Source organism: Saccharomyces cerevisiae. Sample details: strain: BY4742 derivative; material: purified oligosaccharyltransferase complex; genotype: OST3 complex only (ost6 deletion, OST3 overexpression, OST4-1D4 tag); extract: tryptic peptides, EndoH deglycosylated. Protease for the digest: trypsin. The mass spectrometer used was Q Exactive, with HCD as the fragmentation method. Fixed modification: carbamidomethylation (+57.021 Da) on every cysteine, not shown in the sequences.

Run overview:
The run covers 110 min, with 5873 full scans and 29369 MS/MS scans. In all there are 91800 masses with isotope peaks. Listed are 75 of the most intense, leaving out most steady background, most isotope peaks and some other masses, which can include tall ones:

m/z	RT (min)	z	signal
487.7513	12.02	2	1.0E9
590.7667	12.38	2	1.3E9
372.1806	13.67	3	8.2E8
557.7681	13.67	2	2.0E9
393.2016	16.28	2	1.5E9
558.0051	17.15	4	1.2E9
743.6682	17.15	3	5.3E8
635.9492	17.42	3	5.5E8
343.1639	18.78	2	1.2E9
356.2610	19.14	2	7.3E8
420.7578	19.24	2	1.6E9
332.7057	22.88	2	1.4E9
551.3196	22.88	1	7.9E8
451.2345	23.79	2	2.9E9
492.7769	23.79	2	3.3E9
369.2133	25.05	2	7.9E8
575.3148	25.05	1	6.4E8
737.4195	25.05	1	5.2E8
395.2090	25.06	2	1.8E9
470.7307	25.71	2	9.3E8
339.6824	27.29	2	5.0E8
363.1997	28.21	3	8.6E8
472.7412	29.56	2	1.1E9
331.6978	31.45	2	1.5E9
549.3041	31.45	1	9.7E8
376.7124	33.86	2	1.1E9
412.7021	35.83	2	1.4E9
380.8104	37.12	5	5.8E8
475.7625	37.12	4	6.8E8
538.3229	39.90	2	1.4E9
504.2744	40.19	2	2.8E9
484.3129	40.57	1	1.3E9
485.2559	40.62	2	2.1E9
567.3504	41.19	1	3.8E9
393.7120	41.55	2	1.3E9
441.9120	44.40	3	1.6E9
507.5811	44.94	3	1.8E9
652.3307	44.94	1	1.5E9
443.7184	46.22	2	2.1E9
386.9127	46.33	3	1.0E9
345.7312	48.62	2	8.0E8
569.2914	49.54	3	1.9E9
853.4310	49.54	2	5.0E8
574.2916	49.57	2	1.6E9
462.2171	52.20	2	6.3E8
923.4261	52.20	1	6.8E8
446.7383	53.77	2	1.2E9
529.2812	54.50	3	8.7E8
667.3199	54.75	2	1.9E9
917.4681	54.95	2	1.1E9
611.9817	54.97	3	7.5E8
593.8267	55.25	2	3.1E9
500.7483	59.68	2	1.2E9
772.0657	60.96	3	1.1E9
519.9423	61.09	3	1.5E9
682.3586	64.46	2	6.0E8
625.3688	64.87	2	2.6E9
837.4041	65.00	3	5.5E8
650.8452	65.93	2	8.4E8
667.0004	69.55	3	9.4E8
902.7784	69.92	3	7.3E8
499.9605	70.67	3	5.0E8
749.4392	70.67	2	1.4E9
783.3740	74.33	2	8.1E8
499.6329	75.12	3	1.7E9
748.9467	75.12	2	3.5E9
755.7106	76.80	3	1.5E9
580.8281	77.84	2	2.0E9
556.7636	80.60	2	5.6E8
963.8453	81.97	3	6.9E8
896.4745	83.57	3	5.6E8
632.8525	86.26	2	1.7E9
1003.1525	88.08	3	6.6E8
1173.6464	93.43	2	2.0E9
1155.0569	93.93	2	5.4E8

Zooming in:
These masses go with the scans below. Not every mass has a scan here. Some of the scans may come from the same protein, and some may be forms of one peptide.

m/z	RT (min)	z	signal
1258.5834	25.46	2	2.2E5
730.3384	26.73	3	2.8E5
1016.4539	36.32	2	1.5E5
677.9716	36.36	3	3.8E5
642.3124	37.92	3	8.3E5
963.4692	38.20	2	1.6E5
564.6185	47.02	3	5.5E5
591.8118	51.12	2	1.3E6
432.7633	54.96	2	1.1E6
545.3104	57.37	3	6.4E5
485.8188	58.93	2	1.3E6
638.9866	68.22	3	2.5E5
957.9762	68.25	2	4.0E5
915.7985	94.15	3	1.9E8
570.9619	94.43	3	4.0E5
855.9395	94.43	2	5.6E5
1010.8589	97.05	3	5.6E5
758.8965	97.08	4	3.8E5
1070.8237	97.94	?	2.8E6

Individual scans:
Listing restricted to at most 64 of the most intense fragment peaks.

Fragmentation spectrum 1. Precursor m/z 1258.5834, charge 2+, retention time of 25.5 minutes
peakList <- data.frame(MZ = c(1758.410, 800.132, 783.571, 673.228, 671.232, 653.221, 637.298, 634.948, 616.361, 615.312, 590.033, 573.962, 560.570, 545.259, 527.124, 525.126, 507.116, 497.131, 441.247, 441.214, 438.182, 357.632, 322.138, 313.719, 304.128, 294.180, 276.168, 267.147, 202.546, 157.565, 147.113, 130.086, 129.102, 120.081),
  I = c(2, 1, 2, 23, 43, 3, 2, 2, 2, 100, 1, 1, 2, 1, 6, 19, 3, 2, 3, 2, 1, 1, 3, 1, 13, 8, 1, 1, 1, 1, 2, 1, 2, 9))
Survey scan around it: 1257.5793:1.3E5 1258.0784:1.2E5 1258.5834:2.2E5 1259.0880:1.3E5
Marked peaks: none
Putative IDs: no confident match

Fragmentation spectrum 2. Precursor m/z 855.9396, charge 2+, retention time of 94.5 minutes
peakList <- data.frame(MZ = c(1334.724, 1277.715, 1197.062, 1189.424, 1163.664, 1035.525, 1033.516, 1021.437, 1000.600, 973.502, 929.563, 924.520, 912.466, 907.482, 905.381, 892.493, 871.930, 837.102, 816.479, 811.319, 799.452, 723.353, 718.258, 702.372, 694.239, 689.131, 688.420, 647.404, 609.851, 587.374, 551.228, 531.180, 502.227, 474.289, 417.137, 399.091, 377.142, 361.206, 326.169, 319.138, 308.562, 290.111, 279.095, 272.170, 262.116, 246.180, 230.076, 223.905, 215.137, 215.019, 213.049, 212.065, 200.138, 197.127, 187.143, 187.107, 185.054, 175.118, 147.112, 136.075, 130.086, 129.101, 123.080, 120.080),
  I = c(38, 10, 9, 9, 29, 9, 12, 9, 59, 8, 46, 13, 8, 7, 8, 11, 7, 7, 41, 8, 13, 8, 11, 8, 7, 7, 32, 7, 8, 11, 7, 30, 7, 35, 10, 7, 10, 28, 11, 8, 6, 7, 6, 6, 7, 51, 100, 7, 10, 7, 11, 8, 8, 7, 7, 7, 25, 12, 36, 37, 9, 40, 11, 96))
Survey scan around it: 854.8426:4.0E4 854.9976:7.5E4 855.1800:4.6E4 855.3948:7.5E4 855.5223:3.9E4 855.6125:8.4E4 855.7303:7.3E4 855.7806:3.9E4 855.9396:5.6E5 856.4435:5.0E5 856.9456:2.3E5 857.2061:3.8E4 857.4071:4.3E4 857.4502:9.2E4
Marked peaks: 120.080 F immonium | 129.101 y1-18 | 130.086 y1-17 | 136.075 Y immonium | 147.112 y1 | 187.143 int TL-28 | 197.127 int TL-18 | 212.065 b2-18 | 213.049 b2-17 | 215.137 int TL | 230.076 b2 | 246.180 y2 | 262.116 int NF | 319.138 int NFG | 361.206 y3 | 377.142 b3 | 417.137 b4-17 | 474.289 y4 | 531.180 b5-17 | 587.374 y5 | 688.420 y6 | 694.239 b6-17 | 799.452 y7-17 | 816.479 y7 | 929.563 y8 | 1000.600 y9 | 1163.664 y10 | 1334.724 y12
Putative IDs:
  DNFGNYALQTLLDVK	high
Source protein: Suppressor protein MPT5 (MPT5, P39016)

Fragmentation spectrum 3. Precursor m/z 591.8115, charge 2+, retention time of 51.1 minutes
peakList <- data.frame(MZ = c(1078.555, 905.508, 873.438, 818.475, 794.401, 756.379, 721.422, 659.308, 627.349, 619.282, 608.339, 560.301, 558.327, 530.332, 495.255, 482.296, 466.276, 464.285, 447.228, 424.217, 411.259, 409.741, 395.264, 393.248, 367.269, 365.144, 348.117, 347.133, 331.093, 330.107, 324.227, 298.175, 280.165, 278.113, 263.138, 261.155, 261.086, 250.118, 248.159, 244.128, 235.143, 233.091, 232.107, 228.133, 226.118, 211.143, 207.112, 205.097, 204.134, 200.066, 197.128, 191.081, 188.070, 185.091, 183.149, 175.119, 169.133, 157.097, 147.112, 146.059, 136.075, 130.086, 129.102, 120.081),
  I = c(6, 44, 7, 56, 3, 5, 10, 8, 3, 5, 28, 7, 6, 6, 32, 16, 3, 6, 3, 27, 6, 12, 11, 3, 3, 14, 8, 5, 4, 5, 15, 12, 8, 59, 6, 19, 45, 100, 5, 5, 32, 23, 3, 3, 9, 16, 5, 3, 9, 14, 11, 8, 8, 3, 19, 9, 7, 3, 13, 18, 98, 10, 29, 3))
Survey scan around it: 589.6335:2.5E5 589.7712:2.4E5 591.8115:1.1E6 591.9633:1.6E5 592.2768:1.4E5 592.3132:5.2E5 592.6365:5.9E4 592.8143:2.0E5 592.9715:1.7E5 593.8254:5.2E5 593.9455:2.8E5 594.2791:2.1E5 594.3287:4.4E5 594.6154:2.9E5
Marked peaks: 129.102 y1-18 | 130.086 y1-17 | 136.075 Y immonium | 147.112 y1 | 157.097 int SP-28 | 183.149 int PL-28 | 185.091 int SP | 211.143 int PL | 244.128 y2-17 | 250.118 a2 | 261.086 b2-17 | 261.155 y2 | 278.113 b2 | 280.165 int SPL-18 | 298.175 int SPL | 324.227 int PLL | 347.133 b3-18 | 348.117 b3-17 | 365.144 b3 | 395.264 int PLLA | 409.741 y7^2 | 411.259 int SPLL | 424.217 y3 | 495.255 y4 | 558.327 int PLLAY | 608.339 y5 | 721.422 y6 | 818.475 y7 | 905.508 y8
Putative IDs:
  NYSPLLAYNK	high
Source protein: Suppressor protein MPT5 (MPT5, P39016)

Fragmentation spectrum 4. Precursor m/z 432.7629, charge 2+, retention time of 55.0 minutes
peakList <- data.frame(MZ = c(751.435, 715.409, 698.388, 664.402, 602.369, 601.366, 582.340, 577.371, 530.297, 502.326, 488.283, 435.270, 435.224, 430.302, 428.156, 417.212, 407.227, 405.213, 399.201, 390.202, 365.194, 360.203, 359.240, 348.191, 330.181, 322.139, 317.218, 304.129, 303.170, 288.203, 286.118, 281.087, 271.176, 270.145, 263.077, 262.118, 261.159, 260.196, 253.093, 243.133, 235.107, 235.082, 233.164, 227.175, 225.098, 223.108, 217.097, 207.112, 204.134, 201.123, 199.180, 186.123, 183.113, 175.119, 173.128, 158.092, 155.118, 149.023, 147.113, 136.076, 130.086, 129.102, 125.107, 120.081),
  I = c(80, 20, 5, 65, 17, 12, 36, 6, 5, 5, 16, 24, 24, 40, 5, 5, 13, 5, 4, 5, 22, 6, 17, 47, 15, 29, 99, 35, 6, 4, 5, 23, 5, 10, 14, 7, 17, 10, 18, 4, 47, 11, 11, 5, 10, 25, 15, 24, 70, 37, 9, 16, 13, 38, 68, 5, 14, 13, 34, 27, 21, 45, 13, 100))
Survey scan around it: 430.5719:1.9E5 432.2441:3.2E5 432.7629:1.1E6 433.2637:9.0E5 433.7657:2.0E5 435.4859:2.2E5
Marked peaks: 120.081 F immonium | 129.102 y1-18 | 130.086 y1-17 | 147.113 y1 | 173.128 a2 | 183.113 b2-18 | 186.123 y2-18 | 199.180 int IL-28 | 201.123 b2 | 204.134 y2 | 207.112 int SF-28 | 217.097 int SF-18 | 227.175 int IL | 233.164 int FI-28 | 235.107 int SF | 261.159 int FI | 270.145 b3-18 | 304.129 int SSF-18 | 317.218 y3 | 322.139 int SSF | 330.181 int SFI-18 | 348.191 int SFI | 407.227 a4 | 417.212 b4-18 | 430.302 y4 | 435.224 b4 | 530.297 b5-18 | 577.371 y5 | 664.402 y6 | 751.435 y7
Putative IDs:
  LSSFILGK	high
Source protein: ERAD-associated E3 ubiquitin-protein ligase DOA10 (SSM4, P40318)
Probable co-eluting peptide: FNIEALR, charge 2, m/z 431.74; its peaks: 175.119 y1 | 262.118 b2 | 288.203 y2 | 359.240 y3 | 488.283 y4 | 601.366 y5 | 715.409 y6

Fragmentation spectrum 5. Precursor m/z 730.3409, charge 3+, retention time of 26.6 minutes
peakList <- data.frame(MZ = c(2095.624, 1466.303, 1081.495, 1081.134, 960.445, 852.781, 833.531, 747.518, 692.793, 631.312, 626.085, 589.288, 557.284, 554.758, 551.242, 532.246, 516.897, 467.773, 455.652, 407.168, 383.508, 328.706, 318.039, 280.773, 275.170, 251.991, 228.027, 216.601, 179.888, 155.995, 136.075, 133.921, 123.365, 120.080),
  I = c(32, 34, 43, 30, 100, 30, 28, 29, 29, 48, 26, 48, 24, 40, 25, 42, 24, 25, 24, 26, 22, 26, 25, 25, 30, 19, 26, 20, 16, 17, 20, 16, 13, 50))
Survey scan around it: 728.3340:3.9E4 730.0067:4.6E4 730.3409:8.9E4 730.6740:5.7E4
Marked peaks: 120.080 F immonium | 136.075 Y immonium | 275.170 y2 | 532.246 b5 | 589.288 y5 | 631.312 b6 | 960.445 b9 | 1081.495 y9
Putative IDs:
  RSNSSVTNNFSNQYAQDQK at M+1	fairly high
Source protein: Suppressor protein MPT5 (MPT5, P39016)

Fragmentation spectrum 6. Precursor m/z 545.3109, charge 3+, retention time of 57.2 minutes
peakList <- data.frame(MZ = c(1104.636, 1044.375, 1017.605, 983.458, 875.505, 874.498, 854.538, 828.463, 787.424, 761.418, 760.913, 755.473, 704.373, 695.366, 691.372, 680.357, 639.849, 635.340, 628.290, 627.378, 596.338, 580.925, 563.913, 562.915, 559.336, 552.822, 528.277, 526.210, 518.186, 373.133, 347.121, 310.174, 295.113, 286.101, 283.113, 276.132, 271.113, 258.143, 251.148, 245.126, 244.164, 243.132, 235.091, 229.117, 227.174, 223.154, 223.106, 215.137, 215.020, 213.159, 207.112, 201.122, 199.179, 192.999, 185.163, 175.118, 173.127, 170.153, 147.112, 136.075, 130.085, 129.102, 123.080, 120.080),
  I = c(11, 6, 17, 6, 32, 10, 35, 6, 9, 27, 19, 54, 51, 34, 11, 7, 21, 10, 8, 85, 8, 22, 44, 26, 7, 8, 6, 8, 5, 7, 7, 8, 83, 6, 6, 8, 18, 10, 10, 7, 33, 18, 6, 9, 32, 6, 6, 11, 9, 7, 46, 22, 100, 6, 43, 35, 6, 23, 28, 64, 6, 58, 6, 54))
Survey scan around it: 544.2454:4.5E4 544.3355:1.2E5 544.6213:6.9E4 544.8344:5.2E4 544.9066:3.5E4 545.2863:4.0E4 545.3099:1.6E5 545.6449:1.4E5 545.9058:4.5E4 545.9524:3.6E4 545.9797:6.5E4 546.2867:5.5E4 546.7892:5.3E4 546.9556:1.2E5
Marked peaks: 136.075 Y immonium | 175.118 y1 | 199.179 a2 | 215.137 int LE-28 | 227.174 b2 | 243.132 int LE | 552.822 y9^2 | 596.338 y10^2 | 627.378 y5 | 639.849 y11^2 | 695.366 y12-18^2 | 704.373 y12^2 | 755.473 y6 | 760.913 y13^2 | 761.418 y13^2 iso1 | 854.538 y7 | 1017.605 y8 | 1104.636 y9
Putative IDs:
  ILESSSYVKPLLER	high
Source protein: ERAD-associated E3 ubiquitin-protein ligase DOA10 (SSM4, P40318)

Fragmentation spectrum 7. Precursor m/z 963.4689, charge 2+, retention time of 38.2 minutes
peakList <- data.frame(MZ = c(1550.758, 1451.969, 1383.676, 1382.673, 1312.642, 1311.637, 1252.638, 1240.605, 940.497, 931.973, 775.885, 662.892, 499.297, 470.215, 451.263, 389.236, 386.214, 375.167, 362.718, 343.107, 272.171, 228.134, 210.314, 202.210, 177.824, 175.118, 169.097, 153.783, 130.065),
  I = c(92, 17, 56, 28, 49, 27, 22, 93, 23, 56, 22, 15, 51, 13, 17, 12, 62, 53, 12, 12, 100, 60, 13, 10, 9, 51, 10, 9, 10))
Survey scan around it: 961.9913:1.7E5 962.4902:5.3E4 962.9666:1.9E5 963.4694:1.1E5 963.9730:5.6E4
Marked peaks: 169.097 int PA | 175.118 y1 | 228.134 b2 | 272.171 y2 | 375.167 b3 | 386.214 y3 | 499.297 y4 | 775.885 y15^2 | 940.497 y8 | 1240.605 y11 | 1311.637 y12 | 1312.642 y12 iso1 | 1382.673 y13 | 1383.676 y13 iso1 | 1550.758 y15
Putative IDs:
  LNM[Oxidation]PAAAADNNNNVINPR at M+1	high
Source protein: ERAD-associated E3 ubiquitin-protein ligase DOA10 (SSM4, P40318)

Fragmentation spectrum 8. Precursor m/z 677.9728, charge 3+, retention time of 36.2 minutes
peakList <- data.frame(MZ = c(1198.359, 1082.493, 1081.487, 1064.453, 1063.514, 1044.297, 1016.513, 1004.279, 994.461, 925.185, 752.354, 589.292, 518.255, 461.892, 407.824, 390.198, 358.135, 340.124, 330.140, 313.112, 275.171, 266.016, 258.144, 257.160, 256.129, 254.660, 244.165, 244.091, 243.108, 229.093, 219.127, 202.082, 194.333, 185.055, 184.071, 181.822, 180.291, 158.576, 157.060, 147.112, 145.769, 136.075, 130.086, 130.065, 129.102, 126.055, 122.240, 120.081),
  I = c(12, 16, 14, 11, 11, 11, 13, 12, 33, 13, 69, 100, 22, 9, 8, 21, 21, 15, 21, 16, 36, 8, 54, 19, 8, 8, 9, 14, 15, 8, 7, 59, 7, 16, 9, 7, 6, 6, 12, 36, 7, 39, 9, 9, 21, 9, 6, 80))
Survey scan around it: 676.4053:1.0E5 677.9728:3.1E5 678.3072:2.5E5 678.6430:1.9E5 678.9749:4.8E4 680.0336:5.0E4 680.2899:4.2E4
Marked peaks: 120.081 F immonium | 129.102 y1-18 | 130.086 y1-17 | 136.075 Y immonium | 147.112 y1 | 184.071 b2-18 | 185.055 b2-17 | 202.082 b2 | 229.093 int NN | 243.108 int NQ | 244.091 int QD | 257.160 y2-18 | 258.144 y2-17 | 275.171 y2 | 330.140 int TNN | 358.135 b4-18 | 390.198 y3 | 518.255 y4 | 589.292 y5 | 752.354 y6 | 994.461 y8 | 1064.453 y9-17 | 1081.487 y9 | 1082.493 y9 iso1
Putative IDs:
  SNSSVTNNFSNQYAQDQK	high
Source protein: Suppressor protein MPT5 (MPT5, P39016)

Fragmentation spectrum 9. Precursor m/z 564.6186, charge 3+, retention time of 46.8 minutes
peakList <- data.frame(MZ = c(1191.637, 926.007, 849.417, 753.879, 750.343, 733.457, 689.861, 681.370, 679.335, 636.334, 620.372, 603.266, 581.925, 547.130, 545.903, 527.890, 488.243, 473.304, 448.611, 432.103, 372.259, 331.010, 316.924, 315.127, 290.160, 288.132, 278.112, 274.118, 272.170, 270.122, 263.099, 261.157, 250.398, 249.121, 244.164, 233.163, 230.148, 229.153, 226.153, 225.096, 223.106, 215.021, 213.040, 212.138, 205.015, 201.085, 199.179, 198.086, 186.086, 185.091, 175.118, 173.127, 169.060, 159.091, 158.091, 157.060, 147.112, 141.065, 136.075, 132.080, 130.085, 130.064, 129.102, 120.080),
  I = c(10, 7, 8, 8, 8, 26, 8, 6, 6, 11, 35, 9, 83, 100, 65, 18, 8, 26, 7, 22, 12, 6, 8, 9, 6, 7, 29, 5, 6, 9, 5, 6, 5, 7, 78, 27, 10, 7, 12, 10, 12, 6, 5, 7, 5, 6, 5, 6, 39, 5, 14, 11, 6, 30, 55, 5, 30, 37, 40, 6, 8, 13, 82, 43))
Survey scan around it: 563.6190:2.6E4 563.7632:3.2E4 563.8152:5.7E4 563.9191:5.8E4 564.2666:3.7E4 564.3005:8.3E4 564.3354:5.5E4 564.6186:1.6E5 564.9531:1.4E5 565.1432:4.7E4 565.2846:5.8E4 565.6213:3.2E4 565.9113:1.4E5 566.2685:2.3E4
Marked peaks: 120.080 F immonium | 129.102 y1-18 | 130.085 y1-17 | 147.112 y1 | 158.091 a2 | 159.091 W immonium | 169.060 b2-17 | 186.086 b2 | 226.153 y2-18 | 244.164 y2 | 315.127 b3 | 372.259 y3 | 473.304 y4 | 620.372 y5 | 733.457 y6 | 753.879 y12^2 | 1191.637 y10
Putative IDs:
  NAEWSNQELFTKPK	high
Source protein: ERAD-associated E3 ubiquitin-protein ligase DOA10 (SSM4, P40318)

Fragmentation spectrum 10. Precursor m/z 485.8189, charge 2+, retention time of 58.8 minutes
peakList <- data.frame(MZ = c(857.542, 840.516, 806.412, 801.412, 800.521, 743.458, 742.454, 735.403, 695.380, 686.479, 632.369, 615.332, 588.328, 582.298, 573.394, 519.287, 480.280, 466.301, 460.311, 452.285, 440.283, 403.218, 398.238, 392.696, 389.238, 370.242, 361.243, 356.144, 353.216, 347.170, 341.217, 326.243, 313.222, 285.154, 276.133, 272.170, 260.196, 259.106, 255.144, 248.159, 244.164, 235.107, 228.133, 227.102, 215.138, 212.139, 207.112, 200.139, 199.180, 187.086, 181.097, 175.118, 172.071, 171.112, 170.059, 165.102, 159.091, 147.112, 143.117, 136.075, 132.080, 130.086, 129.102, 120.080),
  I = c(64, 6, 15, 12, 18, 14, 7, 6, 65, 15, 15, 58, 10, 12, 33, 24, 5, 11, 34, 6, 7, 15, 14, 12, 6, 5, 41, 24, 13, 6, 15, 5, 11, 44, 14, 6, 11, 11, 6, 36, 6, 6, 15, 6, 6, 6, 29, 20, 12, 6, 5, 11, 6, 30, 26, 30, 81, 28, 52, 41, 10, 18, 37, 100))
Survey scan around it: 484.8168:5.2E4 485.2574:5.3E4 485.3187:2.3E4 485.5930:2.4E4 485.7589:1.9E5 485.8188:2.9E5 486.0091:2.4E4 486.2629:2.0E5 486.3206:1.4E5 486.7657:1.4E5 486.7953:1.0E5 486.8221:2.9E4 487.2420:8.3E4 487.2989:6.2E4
Marked peaks: 129.102 y1-18 | 130.086 y1-17 | 143.117 a2 | 147.112 y1 | 171.112 b2 | 248.159 y2 | 285.154 b3 | 326.243 int LIV | 341.217 int NLI | 361.243 y3 | 370.242 a4 | 398.238 b4 | 440.283 int NLIV | 460.311 y4 | 573.394 y5 | 686.479 y6 | 800.521 y7 | 840.516 y8-17 | 857.542 y8
Putative IDs:
  IGNLIVLTK	high
Source protein: Suppressor protein MPT5 (MPT5, P39016)

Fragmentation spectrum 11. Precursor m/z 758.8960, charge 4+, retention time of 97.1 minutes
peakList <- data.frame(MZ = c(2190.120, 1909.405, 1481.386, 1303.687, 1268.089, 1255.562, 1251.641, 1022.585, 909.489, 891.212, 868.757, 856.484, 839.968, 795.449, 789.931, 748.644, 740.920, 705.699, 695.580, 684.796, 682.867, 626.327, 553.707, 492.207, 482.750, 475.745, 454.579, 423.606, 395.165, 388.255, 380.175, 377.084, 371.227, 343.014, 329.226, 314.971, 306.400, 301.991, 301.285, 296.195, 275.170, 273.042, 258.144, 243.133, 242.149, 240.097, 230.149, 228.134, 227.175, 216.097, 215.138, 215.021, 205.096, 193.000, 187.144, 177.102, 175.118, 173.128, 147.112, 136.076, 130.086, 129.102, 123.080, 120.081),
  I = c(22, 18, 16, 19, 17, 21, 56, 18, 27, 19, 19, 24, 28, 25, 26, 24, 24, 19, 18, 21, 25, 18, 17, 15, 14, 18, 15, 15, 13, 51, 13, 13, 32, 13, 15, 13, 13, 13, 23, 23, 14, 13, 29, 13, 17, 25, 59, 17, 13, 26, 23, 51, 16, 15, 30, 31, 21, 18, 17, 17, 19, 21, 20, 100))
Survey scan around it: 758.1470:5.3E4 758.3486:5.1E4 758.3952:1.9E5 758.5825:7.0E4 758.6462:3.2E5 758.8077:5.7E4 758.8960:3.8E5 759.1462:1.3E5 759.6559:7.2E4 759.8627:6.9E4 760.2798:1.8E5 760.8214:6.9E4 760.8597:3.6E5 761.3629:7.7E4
Marked peaks: 120.081 F immonium | 129.102 y1-18 | 130.086 y1-17 | 147.112 y1 | 177.102 a2 | 205.096 b2 | 258.144 y2-17 | 275.170 y2 | 371.227 y3-17 | 388.255 y3 | 492.207 int FSQE | 626.327 y11^2 | 682.867 y12^2 | 789.931 y14^2 | 795.449 y7 | 909.489 y8 | 1251.641 y11
Putative IDs:
  GFSQEFTSIEQVVTLINDLNGNHVIQK at M+2	fairly high
Source protein: Suppressor protein MPT5 (MPT5, P39016)

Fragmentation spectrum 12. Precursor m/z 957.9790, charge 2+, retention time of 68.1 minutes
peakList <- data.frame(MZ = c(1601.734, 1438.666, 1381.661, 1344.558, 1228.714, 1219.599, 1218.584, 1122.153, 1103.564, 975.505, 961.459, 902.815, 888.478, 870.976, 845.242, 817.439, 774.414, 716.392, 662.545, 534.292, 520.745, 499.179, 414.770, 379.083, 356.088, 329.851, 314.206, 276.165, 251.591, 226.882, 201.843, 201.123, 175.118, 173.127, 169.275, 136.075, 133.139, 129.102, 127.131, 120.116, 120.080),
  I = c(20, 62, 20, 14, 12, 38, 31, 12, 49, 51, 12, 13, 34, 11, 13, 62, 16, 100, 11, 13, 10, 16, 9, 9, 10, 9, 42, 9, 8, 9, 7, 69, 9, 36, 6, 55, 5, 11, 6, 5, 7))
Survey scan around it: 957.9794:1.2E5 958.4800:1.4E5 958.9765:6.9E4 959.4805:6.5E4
Marked peaks: 136.075 Y immonium | 173.127 a2 | 175.118 y1 | 201.123 b2 | 276.165 y2 | 314.206 b3 | 499.179 int YGYD | 534.292 b5 | 716.392 y6 | 817.439 y7 | 888.478 y8 | 975.505 y9 | 1103.564 y10 | 1218.584 y11 | 1381.661 y12 | 1438.666 y13 | 1601.734 y14
Putative IDs:
  SLIYGYDQSATPELTTR	high
Source protein: ERAD-associated E3 ubiquitin-protein ligase DOA10 (SSM4, P40318)

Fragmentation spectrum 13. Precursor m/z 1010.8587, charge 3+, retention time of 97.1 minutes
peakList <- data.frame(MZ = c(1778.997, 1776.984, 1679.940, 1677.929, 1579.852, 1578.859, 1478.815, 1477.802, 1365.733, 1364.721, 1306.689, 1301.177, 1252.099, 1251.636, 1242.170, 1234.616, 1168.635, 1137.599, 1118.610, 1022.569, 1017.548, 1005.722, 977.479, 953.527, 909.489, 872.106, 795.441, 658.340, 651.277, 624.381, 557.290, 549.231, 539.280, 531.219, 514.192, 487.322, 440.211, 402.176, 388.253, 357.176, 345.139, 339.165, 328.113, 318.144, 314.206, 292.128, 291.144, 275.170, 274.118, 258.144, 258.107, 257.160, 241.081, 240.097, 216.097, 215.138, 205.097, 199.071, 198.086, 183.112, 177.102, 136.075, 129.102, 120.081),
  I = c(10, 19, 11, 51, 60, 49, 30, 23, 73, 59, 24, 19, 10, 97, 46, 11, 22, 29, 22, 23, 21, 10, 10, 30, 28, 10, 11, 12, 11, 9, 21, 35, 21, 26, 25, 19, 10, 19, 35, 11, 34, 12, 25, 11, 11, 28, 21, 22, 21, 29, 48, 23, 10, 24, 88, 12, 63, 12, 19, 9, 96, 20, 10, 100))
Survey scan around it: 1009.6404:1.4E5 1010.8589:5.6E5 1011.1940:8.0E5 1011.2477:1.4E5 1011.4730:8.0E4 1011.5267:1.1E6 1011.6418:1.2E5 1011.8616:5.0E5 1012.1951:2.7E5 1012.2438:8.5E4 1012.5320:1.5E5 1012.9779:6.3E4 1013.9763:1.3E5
Marked peaks: 120.081 F immonium | 129.102 y1-18 | 177.102 a2 | 198.086 int SQ-18 | 205.097 b2 | 215.138 int TL | 216.097 int SQ | 240.097 int QE-18 | 257.160 y2-18 | 258.107 int QE | 258.144 y2-17 | 274.118 b3-18 | 275.170 y2 | 292.128 b3 | 314.206 int VTL | 339.165 int EQV-18 | 345.139 int SQE | 357.176 int EQV | 388.253 y3 | 402.176 b4-18 | 487.322 y4 | 531.219 b5-18 | 549.231 b5 | 624.381 y5 | 795.441 y7 | 909.489 y8 | 1017.548 y18^2 | 1022.569 y9 | 1137.599 y10 | 1234.616 y11-17 | 1251.636 y11 | 1364.721 y12 | 1365.733 y12 iso1 | 1477.802 y13 | 1478.815 y13 iso1 | 1578.859 y14 | 1579.852 y14 iso1 | 1677.929 y15 | 1776.984 y16
Putative IDs:
  GFSQEFTSIEQVVTLINDLNGNHVIQK	high
Source protein: Suppressor protein MPT5 (MPT5, P39016)

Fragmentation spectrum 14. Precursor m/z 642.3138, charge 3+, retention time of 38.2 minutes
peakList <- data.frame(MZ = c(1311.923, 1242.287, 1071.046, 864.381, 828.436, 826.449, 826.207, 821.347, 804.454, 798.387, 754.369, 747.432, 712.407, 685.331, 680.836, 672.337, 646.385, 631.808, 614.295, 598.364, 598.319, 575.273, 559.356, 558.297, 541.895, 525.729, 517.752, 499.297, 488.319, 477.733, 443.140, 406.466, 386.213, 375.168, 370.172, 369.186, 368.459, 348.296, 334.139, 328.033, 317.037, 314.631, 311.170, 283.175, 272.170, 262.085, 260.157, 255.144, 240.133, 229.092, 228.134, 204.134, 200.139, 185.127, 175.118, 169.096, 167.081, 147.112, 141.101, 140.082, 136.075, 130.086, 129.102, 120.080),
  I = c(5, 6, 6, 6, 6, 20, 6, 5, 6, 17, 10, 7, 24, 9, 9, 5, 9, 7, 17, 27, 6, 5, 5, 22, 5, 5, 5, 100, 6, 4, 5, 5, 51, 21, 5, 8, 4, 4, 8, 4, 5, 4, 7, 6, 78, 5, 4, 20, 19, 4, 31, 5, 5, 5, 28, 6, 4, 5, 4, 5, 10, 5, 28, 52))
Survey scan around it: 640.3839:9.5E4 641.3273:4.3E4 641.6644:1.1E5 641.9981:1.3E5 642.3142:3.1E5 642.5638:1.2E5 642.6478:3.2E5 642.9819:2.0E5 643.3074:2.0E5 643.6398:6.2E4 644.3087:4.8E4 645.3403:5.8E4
Marked peaks: 141.101 int PA-28 | 169.096 int PA | 175.118 y1 | 200.139 a2 | 228.134 b2 | 229.092 int NN | 240.133 int PAA | 255.144 y2-17 | 262.085 int NM[Oxidation] | 272.170 y2 | 311.170 b3-64 | 369.186 y3-17 | 375.168 b3 | 386.213 y3 | 499.297 y4 | 598.364 y5 | 614.295 b6 | 685.331 b7 | 712.407 y6 | 826.449 y7
Putative IDs:
  LNM[Oxidation]PAAAADNNNNVINPR	high
Source protein: ERAD-associated E3 ubiquitin-protein ligase DOA10 (SSM4, P40318)

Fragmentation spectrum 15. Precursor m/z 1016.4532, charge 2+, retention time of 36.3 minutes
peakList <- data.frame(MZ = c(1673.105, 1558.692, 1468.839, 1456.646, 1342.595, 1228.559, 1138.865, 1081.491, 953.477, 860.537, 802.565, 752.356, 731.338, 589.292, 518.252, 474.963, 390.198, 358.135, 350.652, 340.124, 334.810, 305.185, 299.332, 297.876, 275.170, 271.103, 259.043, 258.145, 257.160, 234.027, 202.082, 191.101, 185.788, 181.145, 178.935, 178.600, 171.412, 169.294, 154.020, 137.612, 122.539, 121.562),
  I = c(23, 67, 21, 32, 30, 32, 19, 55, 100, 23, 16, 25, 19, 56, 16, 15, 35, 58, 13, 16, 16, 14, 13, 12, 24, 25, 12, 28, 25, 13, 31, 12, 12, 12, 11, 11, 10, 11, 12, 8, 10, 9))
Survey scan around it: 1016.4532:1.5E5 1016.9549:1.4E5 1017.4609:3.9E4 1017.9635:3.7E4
The same neutral mass as scan 8, at another charge and at about the same time. Recurring here: that scan's b2, y2, y3, y4, y5, y6 and y9.
Marked peaks: 202.082 b2 | 257.160 y2-18 | 258.145 y2-17 | 271.103 b3-18 | 275.170 y2 | 358.135 b4-18 | 390.198 y3 | 518.252 y4 | 589.292 y5 | 752.356 y6 | 1081.491 y9 | 1228.559 y10 | 1342.595 y11 | 1456.646 y12
Putative IDs:
  SNSSVTNNFSNQYAQDQK	high
Source protein: Suppressor protein MPT5 (MPT5, P39016)

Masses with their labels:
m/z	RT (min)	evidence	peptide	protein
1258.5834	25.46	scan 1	unknown	-
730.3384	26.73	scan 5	RSNSSVTNNFSNQYAQDQK at M+1	MPT5
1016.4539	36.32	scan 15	SNSSVTNNFSNQYAQDQK	MPT5
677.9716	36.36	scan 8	SNSSVTNNFSNQYAQDQK	MPT5
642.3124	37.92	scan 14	LNM[Oxidation]PAAAADNNNNVINPR	SSM4
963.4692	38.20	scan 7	LNM[Oxidation]PAAAADNNNNVINPR at M+1	SSM4
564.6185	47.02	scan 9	NAEWSNQELFTKPK	SSM4
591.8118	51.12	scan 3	NYSPLLAYNK	MPT5
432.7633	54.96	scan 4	LSSFILGK	SSM4
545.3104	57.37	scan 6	ILESSSYVKPLLER	SSM4
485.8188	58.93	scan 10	IGNLIVLTK	MPT5
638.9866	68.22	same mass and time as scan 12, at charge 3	SLIYGYDQSATPELTTR	SSM4
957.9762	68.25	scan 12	SLIYGYDQSATPELTTR	SSM4
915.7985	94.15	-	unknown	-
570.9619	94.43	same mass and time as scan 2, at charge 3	DNFGNYALQTLLDVK	MPT5
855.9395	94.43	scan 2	DNFGNYALQTLLDVK	MPT5
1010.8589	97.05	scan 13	GFSQEFTSIEQVVTLINDLNGNHVIQK	MPT5
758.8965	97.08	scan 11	GFSQEFTSIEQVVTLINDLNGNHVIQK at M+2	MPT5
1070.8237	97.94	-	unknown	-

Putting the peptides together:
- Scans 2, 3, 5, 8, 10, 11, 13 and 15: 6 peptides of Suppressor protein MPT5 (MPT5, P39016). These scans cover residues 321-347, 515-539, 565-573 and 671-689 of its 859 residues.
- Scans 4, 6, 7, 9, 12 and 14: 5 peptides of ERAD-associated E3 ubiquitin-protein ligase DOA10 (SSM4, P40318). These scans cover residues 173-189, 284-301, 796-809, 824-831 and 854-867 of its 1319 residues.